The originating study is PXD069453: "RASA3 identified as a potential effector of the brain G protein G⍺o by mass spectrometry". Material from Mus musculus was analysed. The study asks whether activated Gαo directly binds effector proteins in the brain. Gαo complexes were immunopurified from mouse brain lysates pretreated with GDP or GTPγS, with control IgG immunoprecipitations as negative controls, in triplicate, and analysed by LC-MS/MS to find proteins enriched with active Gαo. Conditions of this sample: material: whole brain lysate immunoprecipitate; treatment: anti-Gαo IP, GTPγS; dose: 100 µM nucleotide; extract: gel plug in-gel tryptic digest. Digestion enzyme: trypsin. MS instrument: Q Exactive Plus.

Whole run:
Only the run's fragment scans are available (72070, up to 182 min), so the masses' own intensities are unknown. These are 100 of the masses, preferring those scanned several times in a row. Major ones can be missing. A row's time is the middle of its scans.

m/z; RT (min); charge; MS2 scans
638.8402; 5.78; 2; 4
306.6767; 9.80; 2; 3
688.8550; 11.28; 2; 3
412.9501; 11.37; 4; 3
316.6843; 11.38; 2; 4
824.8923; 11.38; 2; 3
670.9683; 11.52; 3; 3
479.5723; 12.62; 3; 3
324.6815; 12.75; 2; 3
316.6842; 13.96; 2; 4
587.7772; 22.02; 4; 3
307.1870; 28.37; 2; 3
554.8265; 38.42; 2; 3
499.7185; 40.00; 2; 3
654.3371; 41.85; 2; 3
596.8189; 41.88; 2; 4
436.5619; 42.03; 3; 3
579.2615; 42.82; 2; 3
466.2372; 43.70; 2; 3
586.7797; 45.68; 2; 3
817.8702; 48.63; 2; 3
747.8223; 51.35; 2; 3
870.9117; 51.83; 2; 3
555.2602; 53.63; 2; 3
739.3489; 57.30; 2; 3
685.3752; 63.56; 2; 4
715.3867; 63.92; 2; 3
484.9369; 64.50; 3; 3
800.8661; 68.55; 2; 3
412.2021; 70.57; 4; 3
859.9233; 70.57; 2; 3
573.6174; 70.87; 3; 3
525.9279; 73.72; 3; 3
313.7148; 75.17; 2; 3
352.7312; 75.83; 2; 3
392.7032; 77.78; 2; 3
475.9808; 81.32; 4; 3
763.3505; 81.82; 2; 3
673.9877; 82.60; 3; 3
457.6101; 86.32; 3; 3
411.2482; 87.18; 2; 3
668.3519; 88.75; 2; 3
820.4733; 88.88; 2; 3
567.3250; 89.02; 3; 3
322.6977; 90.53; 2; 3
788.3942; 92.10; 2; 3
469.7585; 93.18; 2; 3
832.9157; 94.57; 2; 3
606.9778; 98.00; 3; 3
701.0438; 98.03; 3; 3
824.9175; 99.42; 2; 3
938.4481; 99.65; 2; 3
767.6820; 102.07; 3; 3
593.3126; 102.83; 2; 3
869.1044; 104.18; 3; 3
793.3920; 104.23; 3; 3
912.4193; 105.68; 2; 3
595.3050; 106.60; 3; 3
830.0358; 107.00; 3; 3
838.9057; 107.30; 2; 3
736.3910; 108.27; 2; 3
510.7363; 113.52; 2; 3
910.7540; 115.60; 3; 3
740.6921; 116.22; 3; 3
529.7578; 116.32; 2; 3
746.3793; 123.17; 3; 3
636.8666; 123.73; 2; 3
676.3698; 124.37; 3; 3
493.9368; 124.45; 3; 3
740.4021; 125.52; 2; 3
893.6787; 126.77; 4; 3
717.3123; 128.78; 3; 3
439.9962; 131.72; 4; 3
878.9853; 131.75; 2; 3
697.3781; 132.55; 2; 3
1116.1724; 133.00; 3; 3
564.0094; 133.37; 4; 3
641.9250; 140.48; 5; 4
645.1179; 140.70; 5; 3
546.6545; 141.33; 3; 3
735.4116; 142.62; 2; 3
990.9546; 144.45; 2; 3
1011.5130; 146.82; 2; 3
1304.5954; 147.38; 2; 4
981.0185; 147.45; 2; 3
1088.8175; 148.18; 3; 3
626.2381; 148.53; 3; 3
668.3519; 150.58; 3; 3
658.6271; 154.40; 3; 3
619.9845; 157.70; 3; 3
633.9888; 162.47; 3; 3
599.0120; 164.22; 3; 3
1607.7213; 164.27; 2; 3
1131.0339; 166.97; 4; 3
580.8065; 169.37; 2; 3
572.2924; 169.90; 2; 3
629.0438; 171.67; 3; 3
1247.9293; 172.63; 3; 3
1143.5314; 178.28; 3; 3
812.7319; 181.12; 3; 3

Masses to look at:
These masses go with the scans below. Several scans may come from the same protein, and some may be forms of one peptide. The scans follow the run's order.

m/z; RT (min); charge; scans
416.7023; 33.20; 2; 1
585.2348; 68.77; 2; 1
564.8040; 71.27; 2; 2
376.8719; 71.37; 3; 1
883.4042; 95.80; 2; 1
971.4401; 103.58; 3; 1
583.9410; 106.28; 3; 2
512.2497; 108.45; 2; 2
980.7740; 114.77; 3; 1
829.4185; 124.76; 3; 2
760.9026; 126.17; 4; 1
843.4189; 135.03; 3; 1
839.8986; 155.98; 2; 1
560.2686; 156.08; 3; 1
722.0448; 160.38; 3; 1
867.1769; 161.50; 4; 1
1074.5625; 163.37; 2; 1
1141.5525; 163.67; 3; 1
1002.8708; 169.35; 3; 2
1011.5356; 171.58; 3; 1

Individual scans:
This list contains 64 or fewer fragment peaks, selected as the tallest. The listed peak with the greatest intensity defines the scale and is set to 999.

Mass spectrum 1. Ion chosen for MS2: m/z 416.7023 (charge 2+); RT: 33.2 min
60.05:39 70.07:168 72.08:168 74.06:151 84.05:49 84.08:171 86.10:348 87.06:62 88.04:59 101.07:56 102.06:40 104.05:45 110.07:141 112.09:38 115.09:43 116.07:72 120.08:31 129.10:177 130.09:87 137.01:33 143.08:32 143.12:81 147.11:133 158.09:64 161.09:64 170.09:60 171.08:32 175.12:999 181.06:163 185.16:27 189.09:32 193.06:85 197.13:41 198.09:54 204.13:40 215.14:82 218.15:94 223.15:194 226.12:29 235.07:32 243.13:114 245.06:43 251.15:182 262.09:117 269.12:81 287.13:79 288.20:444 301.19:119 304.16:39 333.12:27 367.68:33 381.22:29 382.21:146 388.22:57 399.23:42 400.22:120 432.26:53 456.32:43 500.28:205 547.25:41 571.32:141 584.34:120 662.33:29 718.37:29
Proposed sequence: NM(ox)APDLR
Confidence in the match: 99%
Other possibilities: none close
Peak identities:
- 175.12: y1
- 288.20: y2
- 86.10: immonium L/I
- 500.28: y4
- 70.07: immonium P
- 571.32: y5
- 262.09: b2
- 269.12: b3-CH4SO
- 158.09: y1-NH3
- 87.06: a1
- 88.04: immonium D
- 198.09: b2-CH4SO
- 104.05: immonium M
- 245.06: b2-NH3
- 112.09: immonium R-NH3
- 333.12: b3

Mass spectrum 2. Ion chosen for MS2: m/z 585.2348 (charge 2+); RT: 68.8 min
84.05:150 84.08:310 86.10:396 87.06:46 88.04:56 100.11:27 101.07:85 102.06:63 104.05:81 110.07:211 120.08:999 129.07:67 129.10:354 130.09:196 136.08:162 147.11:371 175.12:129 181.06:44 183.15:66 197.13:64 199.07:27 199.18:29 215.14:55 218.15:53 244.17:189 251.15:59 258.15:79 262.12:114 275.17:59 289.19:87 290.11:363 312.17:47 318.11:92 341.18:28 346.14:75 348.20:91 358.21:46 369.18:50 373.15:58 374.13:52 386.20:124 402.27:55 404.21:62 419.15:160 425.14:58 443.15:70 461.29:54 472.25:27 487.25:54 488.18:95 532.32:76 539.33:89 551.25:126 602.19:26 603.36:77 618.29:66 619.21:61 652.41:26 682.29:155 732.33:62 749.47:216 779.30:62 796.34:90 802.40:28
Proposed sequence: (pyro)-QDFNMM(ox)EQK
Confidence in the match: 99%
Other possibilities: none close
Peak identities:
- 120.08: immonium F
- 147.11: y1
- 129.10: y1-H2O
- 84.08: immonium K-NH3
- 130.09: y1-NH3
- 682.29: y5
- 84.05: a1
- 551.25: y4
- 386.20: y3-H2O
- 488.18: b4
- 796.34: y6
- 101.07: immonium Q
- 104.05: immonium M
- 258.15: y2-NH3
- 346.14: a3
- 618.29: y5-CH4SO
- 102.06: immonium E
- 404.21: y3
- 779.30: y6-NH3
- 619.21: b5
- 275.17: y2
- 88.04: immonium D
- 487.25: y4-CH4SO
- 374.13: b3
- 87.06: immonium N
- 199.07: a2
- 602.19: b5-NH3

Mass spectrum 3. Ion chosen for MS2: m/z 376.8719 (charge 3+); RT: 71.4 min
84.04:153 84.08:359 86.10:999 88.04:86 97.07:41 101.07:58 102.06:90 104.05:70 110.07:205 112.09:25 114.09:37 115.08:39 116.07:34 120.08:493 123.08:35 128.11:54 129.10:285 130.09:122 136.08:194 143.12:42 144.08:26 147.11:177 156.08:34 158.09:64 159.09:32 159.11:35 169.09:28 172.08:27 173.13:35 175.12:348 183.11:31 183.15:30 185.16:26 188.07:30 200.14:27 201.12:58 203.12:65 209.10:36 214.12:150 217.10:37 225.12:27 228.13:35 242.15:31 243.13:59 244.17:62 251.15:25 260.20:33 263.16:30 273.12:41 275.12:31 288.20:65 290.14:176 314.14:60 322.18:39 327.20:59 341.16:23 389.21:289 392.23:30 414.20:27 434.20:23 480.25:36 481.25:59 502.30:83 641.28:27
Proposed sequence: VNLQGDIVDR
Confidence in the match: 99%
Other possibilities: none close
Peak identities:
- 86.10: immonium L/I
- 175.12: y1
- 389.21: y3
- 290.14: y2
- 84.04: immonium Q-NH3
- 214.12: b2
- 88.04: immonium D
- 502.30: y4
- 158.09: y1-NH3
- 327.20: b3
- 101.07: immonium Q
- 273.12: y2-NH3
- 414.20: int(LQGD)
- 112.09: immonium R-NH3

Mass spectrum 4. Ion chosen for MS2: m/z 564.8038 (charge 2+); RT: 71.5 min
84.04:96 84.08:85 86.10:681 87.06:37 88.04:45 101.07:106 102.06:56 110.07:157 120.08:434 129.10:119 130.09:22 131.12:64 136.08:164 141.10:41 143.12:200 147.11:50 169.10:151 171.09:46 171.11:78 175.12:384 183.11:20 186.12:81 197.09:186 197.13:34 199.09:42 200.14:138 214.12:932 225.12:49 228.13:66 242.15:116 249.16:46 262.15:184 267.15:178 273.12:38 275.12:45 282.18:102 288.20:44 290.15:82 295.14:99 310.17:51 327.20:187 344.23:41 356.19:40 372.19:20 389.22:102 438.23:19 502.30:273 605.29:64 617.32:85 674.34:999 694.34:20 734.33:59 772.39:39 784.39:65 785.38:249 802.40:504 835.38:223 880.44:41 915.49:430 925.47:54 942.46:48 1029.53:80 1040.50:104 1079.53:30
The same neutral mass as scan 3, in a different charge state and at about the same time. The peaks in common include that scan's b2, b3, y1, y2, y3 and y4.
Proposed sequence: VNLQGDIVDR
Confidence in the match: 99%
Other possibilities: none close
Peak identities:
- 674.34: y6
- 214.12: b2
- 86.10: immonium L/I
- 802.40: y7
- 915.49: y8
- 175.12: y1
- 502.30: y4
- 785.38: y7-NH3
- 327.20: b3
- 197.09: b2-NH3
- 200.14: int(NL-CO)
- 242.15: int(LQ)
- 101.07: immonium Q
- 389.22: y3
- 84.04: immonium Q-NH3
- 617.32: y5
- 290.15: y2
- 186.12: a2
- 1029.53: y9
- 228.13: int(NL)
- 784.39: y7-H2O
- 310.17: b3-NH3
- 88.04: immonium D
- 356.19: int(NLQ)
- 273.12: y2-NH3
- 87.06: immonium N
- 372.19: y3-NH3
- 438.23: b4-NH3

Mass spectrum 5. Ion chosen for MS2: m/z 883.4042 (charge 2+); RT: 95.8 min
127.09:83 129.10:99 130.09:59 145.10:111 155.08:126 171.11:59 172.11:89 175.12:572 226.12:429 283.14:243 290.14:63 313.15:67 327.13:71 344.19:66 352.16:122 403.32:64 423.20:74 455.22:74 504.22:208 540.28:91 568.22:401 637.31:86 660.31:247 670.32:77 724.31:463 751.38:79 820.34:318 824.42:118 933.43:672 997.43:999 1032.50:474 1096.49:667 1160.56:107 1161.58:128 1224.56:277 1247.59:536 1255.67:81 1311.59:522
Proposed sequence: TAGPQSQVLC(cam)GVMM(ox)DR
Confidence in the match: 60%
Other possibilities: TAGPQSQVLC(cam)GVM(ox)MDR [40%]
These differ only in where the modification sits.
Peak identities for the first candidate:
- 997.43: y8
- 933.43: y8-CH4SO
- 1096.49: y9
- 175.12: y1
- 1247.59: y11-CH4SO
- 1311.59: y11
- 1032.50: y9-CH4SO
- 724.31: y6
- 226.12: int(PQ)
- 568.22: y4
- 820.34: y7-CH4SO
- 1224.56: y10
- 283.14: int(GPQ)
- 504.22: y4-CH4SO
- 155.08: b2-H2O
- 145.10: a2
- 1160.56: y10-CH4SO
- 540.28: int(PQSQV)
- 751.38: b8-H2O
- 670.32: b7
- 455.22: b5
- 313.15: int(PQS)
- 290.14: y2

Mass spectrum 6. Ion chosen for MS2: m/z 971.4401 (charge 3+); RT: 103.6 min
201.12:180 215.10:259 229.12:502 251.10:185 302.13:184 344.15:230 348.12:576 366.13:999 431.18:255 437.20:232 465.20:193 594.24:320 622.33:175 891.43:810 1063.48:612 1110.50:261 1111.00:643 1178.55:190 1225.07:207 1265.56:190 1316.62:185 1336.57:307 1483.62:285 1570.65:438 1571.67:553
Proposed sequence: YSDVEVPASVTGHSFASDGDSGTC(cam)SPLR(me)
Confidence in the match: 35%
Other possibilities: none close
Peak identities:
- 366.13: b3
- 891.43: y8
- 1111.00: y22 2+ isotope
- 1063.48: y10
- 348.12: b3-H2O
- 229.12: int(VE)
- 594.24: b5
- 1336.57: y13
- 1110.50: y22 2+
- 215.10: int(DV)
- 431.18: int(SDVE)
- 437.20: a4
- 344.15: int(DVE)
- 465.20: b4
- 1265.56: y12
- 251.10: b2
- 302.13: int(SDV)
- 201.12: int(VT)

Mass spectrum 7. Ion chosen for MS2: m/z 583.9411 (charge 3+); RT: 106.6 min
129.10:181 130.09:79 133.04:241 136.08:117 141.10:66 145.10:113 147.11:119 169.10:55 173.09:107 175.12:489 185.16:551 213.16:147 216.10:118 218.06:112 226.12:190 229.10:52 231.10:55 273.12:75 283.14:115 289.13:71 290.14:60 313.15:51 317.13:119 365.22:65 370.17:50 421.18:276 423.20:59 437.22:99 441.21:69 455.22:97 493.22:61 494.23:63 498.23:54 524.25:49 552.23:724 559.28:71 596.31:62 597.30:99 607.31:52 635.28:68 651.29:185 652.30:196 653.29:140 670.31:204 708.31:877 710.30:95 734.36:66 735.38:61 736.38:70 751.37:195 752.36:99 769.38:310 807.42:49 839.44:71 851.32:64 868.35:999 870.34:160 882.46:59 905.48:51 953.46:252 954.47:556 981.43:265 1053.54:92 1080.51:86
Proposed sequence: TAGPQSQVLC(cam)GVMMDR
Confidence in the match: 99%
Other possibilities: none close
Peak identities:
- 868.35: y7
- 708.31: y6
- 552.23: y4
- 185.16: int(VL-CO)
- 175.12: y1
- 769.38: b8
- 421.18: y3
- 981.43: y8
- 133.04: immonium C(cam)
- 670.31: b7
- 652.30: b7-H2O
- 751.37: b8-H2O
- 226.12: int(PQ)
- 651.29: y5
- 213.16: int(VL)
- 653.29: b7-NH3
- 317.13: int(C(cam)GV)
- 216.10: int(QS)
- 283.14: int(GPQ)
- 145.10: a2
- 218.06: int(C(cam)G)
- 173.09: b2
- 752.36: b8-NH3
- 437.22: b5-H2O
- 455.22: b5
- 273.12: y2-NH3
- 441.21: int(PQSQ)
- 851.32: y7-NH3
- 290.14: y2
- 882.46: b9
- 313.15: int(PQS)
- 370.17: int(GPQS)
- 524.25: b6-H2O

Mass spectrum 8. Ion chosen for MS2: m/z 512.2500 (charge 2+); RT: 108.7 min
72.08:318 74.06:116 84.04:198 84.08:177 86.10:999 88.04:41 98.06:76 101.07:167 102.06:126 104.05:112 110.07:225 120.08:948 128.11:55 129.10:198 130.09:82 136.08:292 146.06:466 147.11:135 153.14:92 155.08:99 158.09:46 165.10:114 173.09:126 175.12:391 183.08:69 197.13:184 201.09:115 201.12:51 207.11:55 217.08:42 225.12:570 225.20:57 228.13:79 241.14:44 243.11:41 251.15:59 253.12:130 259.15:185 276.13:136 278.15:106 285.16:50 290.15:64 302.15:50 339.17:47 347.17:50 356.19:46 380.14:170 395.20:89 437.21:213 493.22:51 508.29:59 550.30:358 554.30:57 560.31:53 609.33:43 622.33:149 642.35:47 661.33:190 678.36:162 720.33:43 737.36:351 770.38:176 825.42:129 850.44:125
Proposed sequence: (+26)-M(ox)LDNLGYR
Confidence in the match: 90%
Other possibilities: none close
Peak identities:
- 86.10: immonium L/I
- 146.06: a1
- 175.12: y1
- 737.36: y6
- 136.08: immonium Y
- 259.15: a2
- 622.33: y5
- 850.44: y7
- 104.05: immonium M
- 395.20: y3
- 508.29: y4
- 285.16: int(NLG)
- 158.09: y1-NH3
- 720.33: y6-NH3
- 88.04: immonium D

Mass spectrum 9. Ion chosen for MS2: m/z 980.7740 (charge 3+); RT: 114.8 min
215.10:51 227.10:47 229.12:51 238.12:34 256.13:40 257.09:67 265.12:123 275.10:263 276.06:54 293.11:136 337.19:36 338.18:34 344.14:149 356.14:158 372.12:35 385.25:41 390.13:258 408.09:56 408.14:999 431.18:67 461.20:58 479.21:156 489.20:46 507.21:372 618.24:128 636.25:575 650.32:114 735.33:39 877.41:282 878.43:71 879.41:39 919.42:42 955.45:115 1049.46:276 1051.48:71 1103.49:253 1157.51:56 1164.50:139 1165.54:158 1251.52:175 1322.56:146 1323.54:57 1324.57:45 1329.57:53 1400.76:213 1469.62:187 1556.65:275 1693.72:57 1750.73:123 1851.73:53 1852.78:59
Proposed sequence: (ac)-YSDVEVPASVTGHSFASDGDSGTC(cam)SPLR
Confidence in the match: 90%
Other possibilities: none close
Peak identities:
- 408.14: b3
- 636.25: b5
- 507.21: b4
- 877.41: y8
- 1049.46: y10
- 1556.65: y15
- 275.10: b2-H2O
- 390.13: b3-H2O
- 1103.49: y22 2+
- 1469.62: y14
- 1251.52: y12
- 479.21: a4
- 344.14: int(DVE)
- 1322.56: y13
- 1164.50: y11
- 293.11: b2
- 618.24: b5-H2O
- 1750.73: y17
- 265.12: a2
- 431.18: int(SDVE)
- 1693.72: y16
- 215.10: int(DV)
- 229.12: int(VE)
- 489.20: b4-H2O
- 1324.57: y26 2+
- 385.25: y3
- 256.13: int(PAS)
- 735.33: b6
- 238.12: int(PAS-H2O)

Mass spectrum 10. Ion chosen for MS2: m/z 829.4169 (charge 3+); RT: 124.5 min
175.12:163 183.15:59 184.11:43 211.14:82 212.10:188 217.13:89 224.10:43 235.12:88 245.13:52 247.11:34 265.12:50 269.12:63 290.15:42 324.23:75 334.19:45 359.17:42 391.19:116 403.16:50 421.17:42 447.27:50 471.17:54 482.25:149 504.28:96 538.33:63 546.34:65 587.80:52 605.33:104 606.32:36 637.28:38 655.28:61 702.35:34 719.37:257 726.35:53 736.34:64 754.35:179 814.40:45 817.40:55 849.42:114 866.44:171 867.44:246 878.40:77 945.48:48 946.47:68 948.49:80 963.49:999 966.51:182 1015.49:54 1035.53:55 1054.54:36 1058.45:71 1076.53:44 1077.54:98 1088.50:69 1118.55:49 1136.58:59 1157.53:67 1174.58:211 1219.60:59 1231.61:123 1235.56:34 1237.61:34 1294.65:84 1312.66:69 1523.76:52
Proposed sequence: EYQPHVIVSTTGPNPFNTLTDR
Confidence in the match: 99%
Other possibilities: none close
Peak identities:
- 963.49: y8
- 719.37: y6
- 867.44: b7
- 1174.58: y10
- 212.10: int(PN)
- 966.51: b8
- 754.35: b6
- 866.44: y7
- 175.12: y1
- 482.25: y8 2+
- 1231.61: y11
- 391.19: y3
- 849.42: b7-H2O
- 605.33: y5
- 1077.54: y9
- 504.28: y4
- 217.13: int(PF-CO)
- 235.12: int(PH)
- 1294.65: b12-H2O
- 948.49: b8-H2O
- 1312.66: b12
- 946.47: y8-NH3
- 546.34: int(PHVIV)
- 736.34: b6-H2O
- 269.12: int(GPN)
- 655.28: b5
- 1136.58: b10-H2O
- 1035.53: b9-H2O
- 726.35: a6
- 587.80: y10 2+
- 245.13: int(PF)
- 265.12: a2
- 447.27: int(PHVI)
- 403.16: b3-H2O
- 945.48: y8-H2O
- 334.19: int(PHV)
- 184.11: int(PN-CO)
- 359.17: int(NPF)
- 290.15: y2
- 421.17: b3
- 637.28: b5-H2O
- 702.35: y6-NH3
- 1237.61: b11-H2O

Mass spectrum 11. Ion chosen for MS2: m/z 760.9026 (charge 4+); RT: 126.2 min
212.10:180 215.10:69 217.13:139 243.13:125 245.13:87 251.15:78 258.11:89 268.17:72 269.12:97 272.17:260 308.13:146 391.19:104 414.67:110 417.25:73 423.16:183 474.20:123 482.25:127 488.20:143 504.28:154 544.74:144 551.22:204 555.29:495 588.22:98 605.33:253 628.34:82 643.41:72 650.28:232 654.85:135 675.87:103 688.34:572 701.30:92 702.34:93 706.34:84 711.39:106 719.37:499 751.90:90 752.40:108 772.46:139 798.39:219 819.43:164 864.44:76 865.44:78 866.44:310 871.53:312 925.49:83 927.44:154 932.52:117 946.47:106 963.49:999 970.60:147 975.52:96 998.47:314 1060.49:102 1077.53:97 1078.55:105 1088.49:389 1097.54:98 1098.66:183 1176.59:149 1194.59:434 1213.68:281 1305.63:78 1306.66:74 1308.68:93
Compared with scan 10, the neutral mass is about 554.35 Da heavier. The peaks in common include scan 10's y3, y4, y5, y6, y7, y8, y8 2+ and y9. Moved by the same mass: that scan's b3 to 975.52 (b8 here), b6 to 1308.68 (b11 here).
Proposed sequence: AIIEKEYQPHVIVSTTGPNPFNTLTDR
Confidence in the match: 90%
Other possibilities: none close
Peak identities:
- 963.49: y8
- 719.37: y6
- 866.44: y7
- 605.33: y5
- 504.28: y4
- 654.85: b11 2+
- 482.25: y8 2+
- 752.40: b13-NH3 2+
- 711.39: b12 2+
- 946.47: y8-NH3
- 391.19: y3
- 1060.49: y9-NH3
- 269.12: int(GPN)
- 1077.53: y9
- 975.52: b8
- 1308.68: b11
- 702.34: y6-NH3
- 925.49: b17-NH3 2+

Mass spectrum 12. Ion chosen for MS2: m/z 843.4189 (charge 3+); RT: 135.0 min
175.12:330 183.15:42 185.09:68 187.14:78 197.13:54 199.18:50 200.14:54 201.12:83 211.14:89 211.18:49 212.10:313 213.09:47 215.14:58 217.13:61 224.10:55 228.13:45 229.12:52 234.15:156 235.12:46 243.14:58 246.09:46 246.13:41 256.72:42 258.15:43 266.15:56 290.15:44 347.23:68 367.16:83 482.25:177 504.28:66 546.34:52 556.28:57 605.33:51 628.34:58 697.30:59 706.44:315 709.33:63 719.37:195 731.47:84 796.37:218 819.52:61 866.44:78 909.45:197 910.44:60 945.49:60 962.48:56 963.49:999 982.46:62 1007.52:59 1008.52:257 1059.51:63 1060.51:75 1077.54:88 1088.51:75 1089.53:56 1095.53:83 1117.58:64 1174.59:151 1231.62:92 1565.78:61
Compared with scan 10, the neutral mass is about 42.01 Da heavier. Shared peaks include that scan's y5, y6, y7, y8, y8 2+, y9, y10 and y11. Shifted by that mass: that scan's b5 to 697.30, b6 to 796.37, b7 to 909.45, b8 to 1008.52.
Proposed sequence: (ac)-EYQPHVIVSTTGPNPFNTLTDR
Confidence in the match: 85%
Other possibilities: none close
Peak identities:
- 963.49: y8
- 175.12: y1
- 212.10: int(PN)
- 1008.52: b8
- 796.37: b6
- 909.45: b7
- 719.37: y6
- 482.25: y8 2+
- 1174.59: y10
- 1231.62: y11
- 1077.54: y9
- 866.44: y7
- 187.14: int(TL-CO)
- 1060.51: y9-NH3
- 504.28: y4
- 1059.51: y9-H2O
- 1565.78: b14
- 945.49: y8-H2O
- 697.30: b5
- 215.14: int(TL)
- 962.48: b17 2+
- 197.13: int(TL-H2O)
- 546.34: int(PHVIV)
- 605.33: y5
- 235.12: int(PH)
- 290.15: y2

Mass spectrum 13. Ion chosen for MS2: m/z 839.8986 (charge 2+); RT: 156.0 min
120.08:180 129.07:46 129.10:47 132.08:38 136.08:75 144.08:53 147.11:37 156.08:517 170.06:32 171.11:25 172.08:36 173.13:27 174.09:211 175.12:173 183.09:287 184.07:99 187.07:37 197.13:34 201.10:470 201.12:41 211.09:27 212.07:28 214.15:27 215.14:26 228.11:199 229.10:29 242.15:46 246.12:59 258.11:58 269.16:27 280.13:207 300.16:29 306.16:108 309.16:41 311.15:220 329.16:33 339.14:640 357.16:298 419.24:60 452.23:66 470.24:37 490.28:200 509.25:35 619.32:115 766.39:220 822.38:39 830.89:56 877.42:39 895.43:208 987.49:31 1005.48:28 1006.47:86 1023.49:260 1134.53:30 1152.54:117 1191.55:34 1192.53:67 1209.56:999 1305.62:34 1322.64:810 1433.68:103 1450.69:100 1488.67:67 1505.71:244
Proposed sequence: (ac)-WQIGEQEFEALMR
Confidence in the match: 85%
Other possibilities: none close
Peak identities:
- 1209.56: y10
- 1322.64: y11
- 339.14: b2-H2O
- 201.10: a1
- 357.16: b2
- 1023.49: y8
- 766.39: y6
- 895.43: y7
- 490.28: y4
- 120.08: immonium F
- 175.12: y1
- 1152.54: y9
- 619.32: y5
- 306.16: y2
- 1433.68: y12-NH3
- 1450.69: y12
- 1006.47: y8-NH3
- 1192.53: y10-NH3
- 452.23: b3-H2O
- 419.24: y3
- 258.11: int(EQ)
- 830.89: p-H2O 2+
- 242.15: int(QI)
- 877.42: y7-H2O
- 187.07: int(GE)
- 470.24: b3
- 509.25: b4-H2O
- 1191.55: y10-H2O
- 1305.62: y11-NH3
- 329.16: a2
- 1134.53: y9-H2O
- 300.16: int(IGE)
- 229.10: b1
- 1005.48: y8-H2O
- 214.15: int(QI-CO)
- 171.11: int(IG)

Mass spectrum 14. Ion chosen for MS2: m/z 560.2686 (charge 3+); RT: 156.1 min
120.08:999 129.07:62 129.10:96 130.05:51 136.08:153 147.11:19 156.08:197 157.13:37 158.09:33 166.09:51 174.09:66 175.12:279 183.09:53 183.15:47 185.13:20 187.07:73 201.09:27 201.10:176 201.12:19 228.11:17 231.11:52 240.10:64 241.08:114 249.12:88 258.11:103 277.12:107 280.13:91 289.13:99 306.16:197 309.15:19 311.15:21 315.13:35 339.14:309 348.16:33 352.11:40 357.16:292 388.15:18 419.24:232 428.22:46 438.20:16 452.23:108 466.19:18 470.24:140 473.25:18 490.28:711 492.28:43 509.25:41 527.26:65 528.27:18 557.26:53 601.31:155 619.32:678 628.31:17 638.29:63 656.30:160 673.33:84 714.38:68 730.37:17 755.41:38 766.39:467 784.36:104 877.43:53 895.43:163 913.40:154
Same neutral mass as scan 13, in a different charge state and at about the same time. The peaks in common include scan 13's b3, y1, y2, y3, y4, y5, y6 and y7.
Proposed sequence: (ac)-WQIGEQEFEALMR
Confidence in the match: 90%
Other possibilities: none close
Peak identities:
- 120.08: immonium F
- 490.28: y4
- 619.32: y5
- 766.39: y6
- 339.14: b2-H2O
- 357.16: b2
- 175.12: y1
- 419.24: y3
- 306.16: y2
- 201.10: a1
- 895.43: y7
- 656.30: b5
- 601.31: y5-H2O
- 913.40: b7
- 470.24: b3
- 452.23: b3-H2O
- 277.12: int(EF)
- 784.36: b6
- 258.11: int(EQ)
- 289.13: y2-NH3
- 249.12: int(EF-CO)
- 187.07: int(GE)
- 527.26: b4
- 240.10: int(EQ-H2O)
- 638.29: b5-H2O
- 877.43: y7-H2O
- 428.22: int(QIGE)
- 509.25: b4-H2O
- 157.13: int(AL-CO)
- 315.13: int(GEQ)
- 348.16: int(FEA)
- 158.09: y1-NH3
- 201.09: int(EA)
- 185.13: int(AL)
- 473.25: y4-NH3

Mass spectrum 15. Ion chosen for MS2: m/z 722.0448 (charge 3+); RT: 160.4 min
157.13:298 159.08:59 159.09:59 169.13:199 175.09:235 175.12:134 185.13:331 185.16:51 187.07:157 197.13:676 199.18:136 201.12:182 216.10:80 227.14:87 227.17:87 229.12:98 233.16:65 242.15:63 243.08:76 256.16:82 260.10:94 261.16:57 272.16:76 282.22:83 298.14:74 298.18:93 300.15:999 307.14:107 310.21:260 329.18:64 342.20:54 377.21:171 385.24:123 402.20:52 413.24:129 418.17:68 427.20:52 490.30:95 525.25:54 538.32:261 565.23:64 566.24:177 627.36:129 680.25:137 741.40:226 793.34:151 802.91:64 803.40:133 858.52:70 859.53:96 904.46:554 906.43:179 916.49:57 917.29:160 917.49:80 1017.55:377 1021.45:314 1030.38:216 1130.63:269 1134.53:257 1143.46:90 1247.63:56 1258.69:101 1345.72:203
Proposed sequence: LADLFGW(ox)SQLIYNHITTR
Confidence in the match: 75%
Other possibilities: none close
Peak identities:
- 300.15: b3
- 904.46: y7
- 1017.55: y8
- 185.13: b2
- 157.13: a2
- 1130.63: y9
- 741.40: y6
- 1345.72: y11
- 201.12: int(DL-CO)
- 906.43: b8
- 377.21: y3
- 187.07: int(AD)
- 199.18: int(LI-CO)
- 175.12: y1
- 413.24: b4
- 627.36: y5
- 385.24: a4
- 1258.69: y10
- 229.12: int(DL)
- 490.30: y4
- 260.10: int(GW(ox))
- 227.17: int(LI)
- 216.10: int(SQ)
- 272.16: a3
- 418.17: int(W(ox)SQ)
- 233.16: int(LF-CO)
- 802.91: y13 2+
- 329.18: int(SQL)
- 242.15: int(QL)
- 159.09: immonium W
- 159.08: int(AD-CO)
- 261.16: int(LF)

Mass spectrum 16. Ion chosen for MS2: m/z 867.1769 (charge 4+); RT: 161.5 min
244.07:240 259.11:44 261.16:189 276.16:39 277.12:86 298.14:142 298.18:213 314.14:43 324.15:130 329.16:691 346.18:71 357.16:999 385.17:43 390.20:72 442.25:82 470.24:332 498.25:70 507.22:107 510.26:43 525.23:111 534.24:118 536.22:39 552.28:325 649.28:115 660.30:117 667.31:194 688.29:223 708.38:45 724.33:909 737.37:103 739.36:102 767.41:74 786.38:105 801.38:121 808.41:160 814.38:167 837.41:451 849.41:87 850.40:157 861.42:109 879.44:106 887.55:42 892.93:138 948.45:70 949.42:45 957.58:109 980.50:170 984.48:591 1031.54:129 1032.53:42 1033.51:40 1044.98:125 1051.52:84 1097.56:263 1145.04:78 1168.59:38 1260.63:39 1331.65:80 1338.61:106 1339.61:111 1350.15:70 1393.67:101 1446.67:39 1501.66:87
Proposed sequence: (+26)-C(cam)GLLPISPEALSLGDVAYHDYHGILVDEEEK
Confidence in the match: 90%
Other possibilities: none close
Peak identities:
- 357.16: b3
- 329.16: a3
- 470.24: b4
- 244.07: b2
- 298.18: int(PIS)
- 298.14: int(PEA)
- 1044.98: y18 2+
- 801.38: y21 3+
- 534.24: y4
- 649.28: y5
- 861.42: y7
- 1393.67: y25 2+
- 442.25: a4
- 1331.65: y11
- 1145.04: y20 2+
- 767.41: b7
- 390.20: y10 3+
- 1350.15: y24 2+
- 498.25: int(PEALS)
- 259.11: y4-NH3 2+
- 314.14: int(SPE)
- 385.17: int(SPEA)
- 276.16: y2
- 1446.67: y12
- 1168.59: y10

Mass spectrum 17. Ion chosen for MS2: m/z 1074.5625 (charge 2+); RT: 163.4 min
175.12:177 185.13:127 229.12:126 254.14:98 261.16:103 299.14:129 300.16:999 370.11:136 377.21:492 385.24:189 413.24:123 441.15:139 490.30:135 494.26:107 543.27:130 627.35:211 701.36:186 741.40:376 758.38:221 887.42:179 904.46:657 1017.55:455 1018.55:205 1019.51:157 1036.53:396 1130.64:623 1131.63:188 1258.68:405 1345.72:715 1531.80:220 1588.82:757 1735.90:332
Proposed sequence: LADLFGWSQLIYNHITTR
Confidence in the match: 99%
Other possibilities: none close
Peak identities:
- 300.16: b3
- 1588.82: y13
- 1345.72: y11
- 904.46: y7
- 1130.64: y9
- 377.21: y3
- 1017.55: y8
- 1258.68: y10
- 741.40: y6
- 1735.90: y14
- 1531.80: y12
- 627.35: y5
- 385.24: a4
- 887.42: y7-NH3
- 175.12: y1
- 490.30: y4
- 185.13: b2
- 229.12: int(DL)
- 413.24: b4
- 261.16: int(LF)

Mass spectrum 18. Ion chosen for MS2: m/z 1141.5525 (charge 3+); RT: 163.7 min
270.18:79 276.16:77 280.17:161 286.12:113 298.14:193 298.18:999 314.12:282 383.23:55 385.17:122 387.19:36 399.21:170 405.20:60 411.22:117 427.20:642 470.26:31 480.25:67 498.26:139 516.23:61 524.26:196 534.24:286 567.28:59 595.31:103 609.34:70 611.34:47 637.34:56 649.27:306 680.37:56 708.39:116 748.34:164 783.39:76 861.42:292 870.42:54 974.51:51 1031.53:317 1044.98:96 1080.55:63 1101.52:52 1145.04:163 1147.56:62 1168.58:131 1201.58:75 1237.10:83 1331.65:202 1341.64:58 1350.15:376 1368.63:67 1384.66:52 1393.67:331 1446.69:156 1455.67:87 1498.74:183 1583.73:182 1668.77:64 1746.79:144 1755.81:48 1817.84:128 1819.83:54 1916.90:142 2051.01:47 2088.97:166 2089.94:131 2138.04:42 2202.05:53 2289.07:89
Against scan 16, this peptide measures about 43.04 Da lighter. The peaks in common include scan 16's y7, y10, y11, y12, y18 2+, y20 2+, y24 2+ and y25 2+. Moved by the same mass: that scan's b3 to 314.12, b4 to 427.20.
Proposed sequence: C(pyrocam)GLLPISPEALSLGDVAYHDYHGILVDEEEK
Confidence in the match: 70%
Other possibilities: none close
Peak identities:
- 298.18: int(PIS)
- 427.20: b4
- 1350.15: y24 2+
- 1393.67: y25 2+
- 1031.53: y9
- 649.27: y5
- 861.42: y7
- 534.24: y4
- 314.12: b3
- 1331.65: y11
- 524.26: b5
- 298.14: int(PEA)
- 1498.74: y27 2+
- 1583.73: y13
- 399.21: a4
- 2088.97: y18
- 748.34: y6
- 1145.04: y20 2+
- 280.17: int(PIS-H2O)
- 1446.69: y12
- 1746.79: y14
- 1916.90: y16
- 498.26: int(PEALS)
- 1168.58: y10
- 1817.84: y15
- 385.17: int(SPEA)
- 411.22: int(PEAL)
- 286.12: a3
- 595.31: int(PISPEA)
- 1044.98: y18 2+
- 2289.07: y20
- 1237.10: y22 2+
- 276.16: y2
- 1201.58: y21 2+
- 609.34: a6
- 516.23: y4-H2O
- 405.20: y3
- 1341.64: y24-NH3 2+
- 637.34: b6
- 2202.05: y19
- 1101.52: y19 2+
- 1384.66: y25-H2O 2+
- 974.51: y8
- 611.34: int(PEALSL)
- 387.19: y3-H2O

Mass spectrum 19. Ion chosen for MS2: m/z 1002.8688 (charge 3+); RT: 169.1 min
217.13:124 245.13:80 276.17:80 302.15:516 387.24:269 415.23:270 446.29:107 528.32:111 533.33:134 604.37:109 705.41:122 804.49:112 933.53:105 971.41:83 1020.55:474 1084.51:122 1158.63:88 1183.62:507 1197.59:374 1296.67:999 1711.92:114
Proposed sequence: VNSEQEHFLIVPFGLLYSEVTASSLVK
Confidence in the match: 90%
Other possibilities: none close
Peak identities:
- 1296.67: b11
- 302.15: int(PFG)
- 1183.62: y11
- 1020.55: y10
- 1197.59: b10
- 415.23: int(PFGL)
- 533.33: y5
- 217.13: int(PF-CO)
- 705.41: y7
- 1084.51: b9
- 804.49: y8
- 528.32: int(PFGLL)
- 604.37: y6
- 446.29: y4
- 933.53: y9
- 971.41: b8
- 245.13: int(PF)

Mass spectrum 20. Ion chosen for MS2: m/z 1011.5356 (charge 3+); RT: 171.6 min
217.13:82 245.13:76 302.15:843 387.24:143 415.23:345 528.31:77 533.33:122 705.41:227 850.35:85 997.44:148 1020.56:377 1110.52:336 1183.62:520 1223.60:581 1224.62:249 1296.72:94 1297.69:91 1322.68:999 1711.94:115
Proposed sequence: (+26)-VNSEQEHFLIVPFGLLYSEVTASSLVK
Confidence in the match: 30%
Other possibilities: none close
Peak identities:
- 1322.68: b11
- 302.15: int(PFG)
- 1223.60: b10
- 1183.62: y11
- 1020.56: y10
- 415.23: int(PFGL)
- 1110.52: b9
- 705.41: y7
- 997.44: b8
- 533.33: y5
- 1296.72: y12
- 850.35: b7
- 217.13: int(PF-CO)
- 528.31: int(PFGLL)
- 245.13: int(PF)

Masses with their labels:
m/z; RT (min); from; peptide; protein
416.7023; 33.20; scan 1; NM(ox)APDLR; Add1
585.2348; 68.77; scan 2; (pyro)-QDFNMM(ox)EQK; Add1
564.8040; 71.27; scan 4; VNLQGDIVDR; Add1
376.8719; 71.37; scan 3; VNLQGDIVDR; Add1
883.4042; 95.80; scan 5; TAGPQSQVLC(cam)GVMM(ox)DR (site uncertain); Add1
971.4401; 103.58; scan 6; YSDVEVPASVTGHSFASDGDSGTC(cam)SPLR(me) (only a guess); Add1, if the peptide is right
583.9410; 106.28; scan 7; TAGPQSQVLC(cam)GVMMDR; Add1
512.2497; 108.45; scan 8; (+26)-M(ox)LDNLGYR; Add1 (or a close relative)
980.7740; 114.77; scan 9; (ac)-YSDVEVPASVTGHSFASDGDSGTC(cam)SPLR; Add1
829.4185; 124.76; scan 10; EYQPHVIVSTTGPNPFNTLTDR; Add1
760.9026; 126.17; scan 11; AIIEKEYQPHVIVSTTGPNPFNTLTDR; Add1
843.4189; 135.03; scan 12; (ac)-EYQPHVIVSTTGPNPFNTLTDR; Add1
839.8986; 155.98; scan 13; (ac)-WQIGEQEFEALMR; Add1
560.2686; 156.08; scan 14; (ac)-WQIGEQEFEALMR; Add1
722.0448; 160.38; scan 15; LADLFGW(ox)SQLIYNHITTR (uncertain); Add1, if the peptide is right
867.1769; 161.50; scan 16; (+26)-C(cam)GLLPISPEALSLGDVAYHDYHGILVDEEEK; Add1
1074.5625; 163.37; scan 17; LADLFGWSQLIYNHITTR; Add1
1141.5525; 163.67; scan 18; C(pyrocam)GLLPISPEALSLGDVAYHDYHGILVDEEEK (uncertain); Add1, if the peptide is right
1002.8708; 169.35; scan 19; VNSEQEHFLIVPFGLLYSEVTASSLVK; Add1
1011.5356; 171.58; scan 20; (+26)-VNSEQEHFLIVPFGLLYSEVTASSLVK (only a guess); Add1, if the peptide is right

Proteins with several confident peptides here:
- Scans 1, 2, 3, 4, 5, 7, 8, 9, 10, 11, 12, 13, 14, 16, 17 and 19: 12 peptides of Alpha-adducin (Add1, Q9QYC0). These scans cover residues 40-55, 155-209, 253-283, 370-390, 407-434, 516-531 and 544-570 of its 735 residues. 1 of the peptides could also come from a close relative. Scans 6, 15, 18 and 20 may belong here too.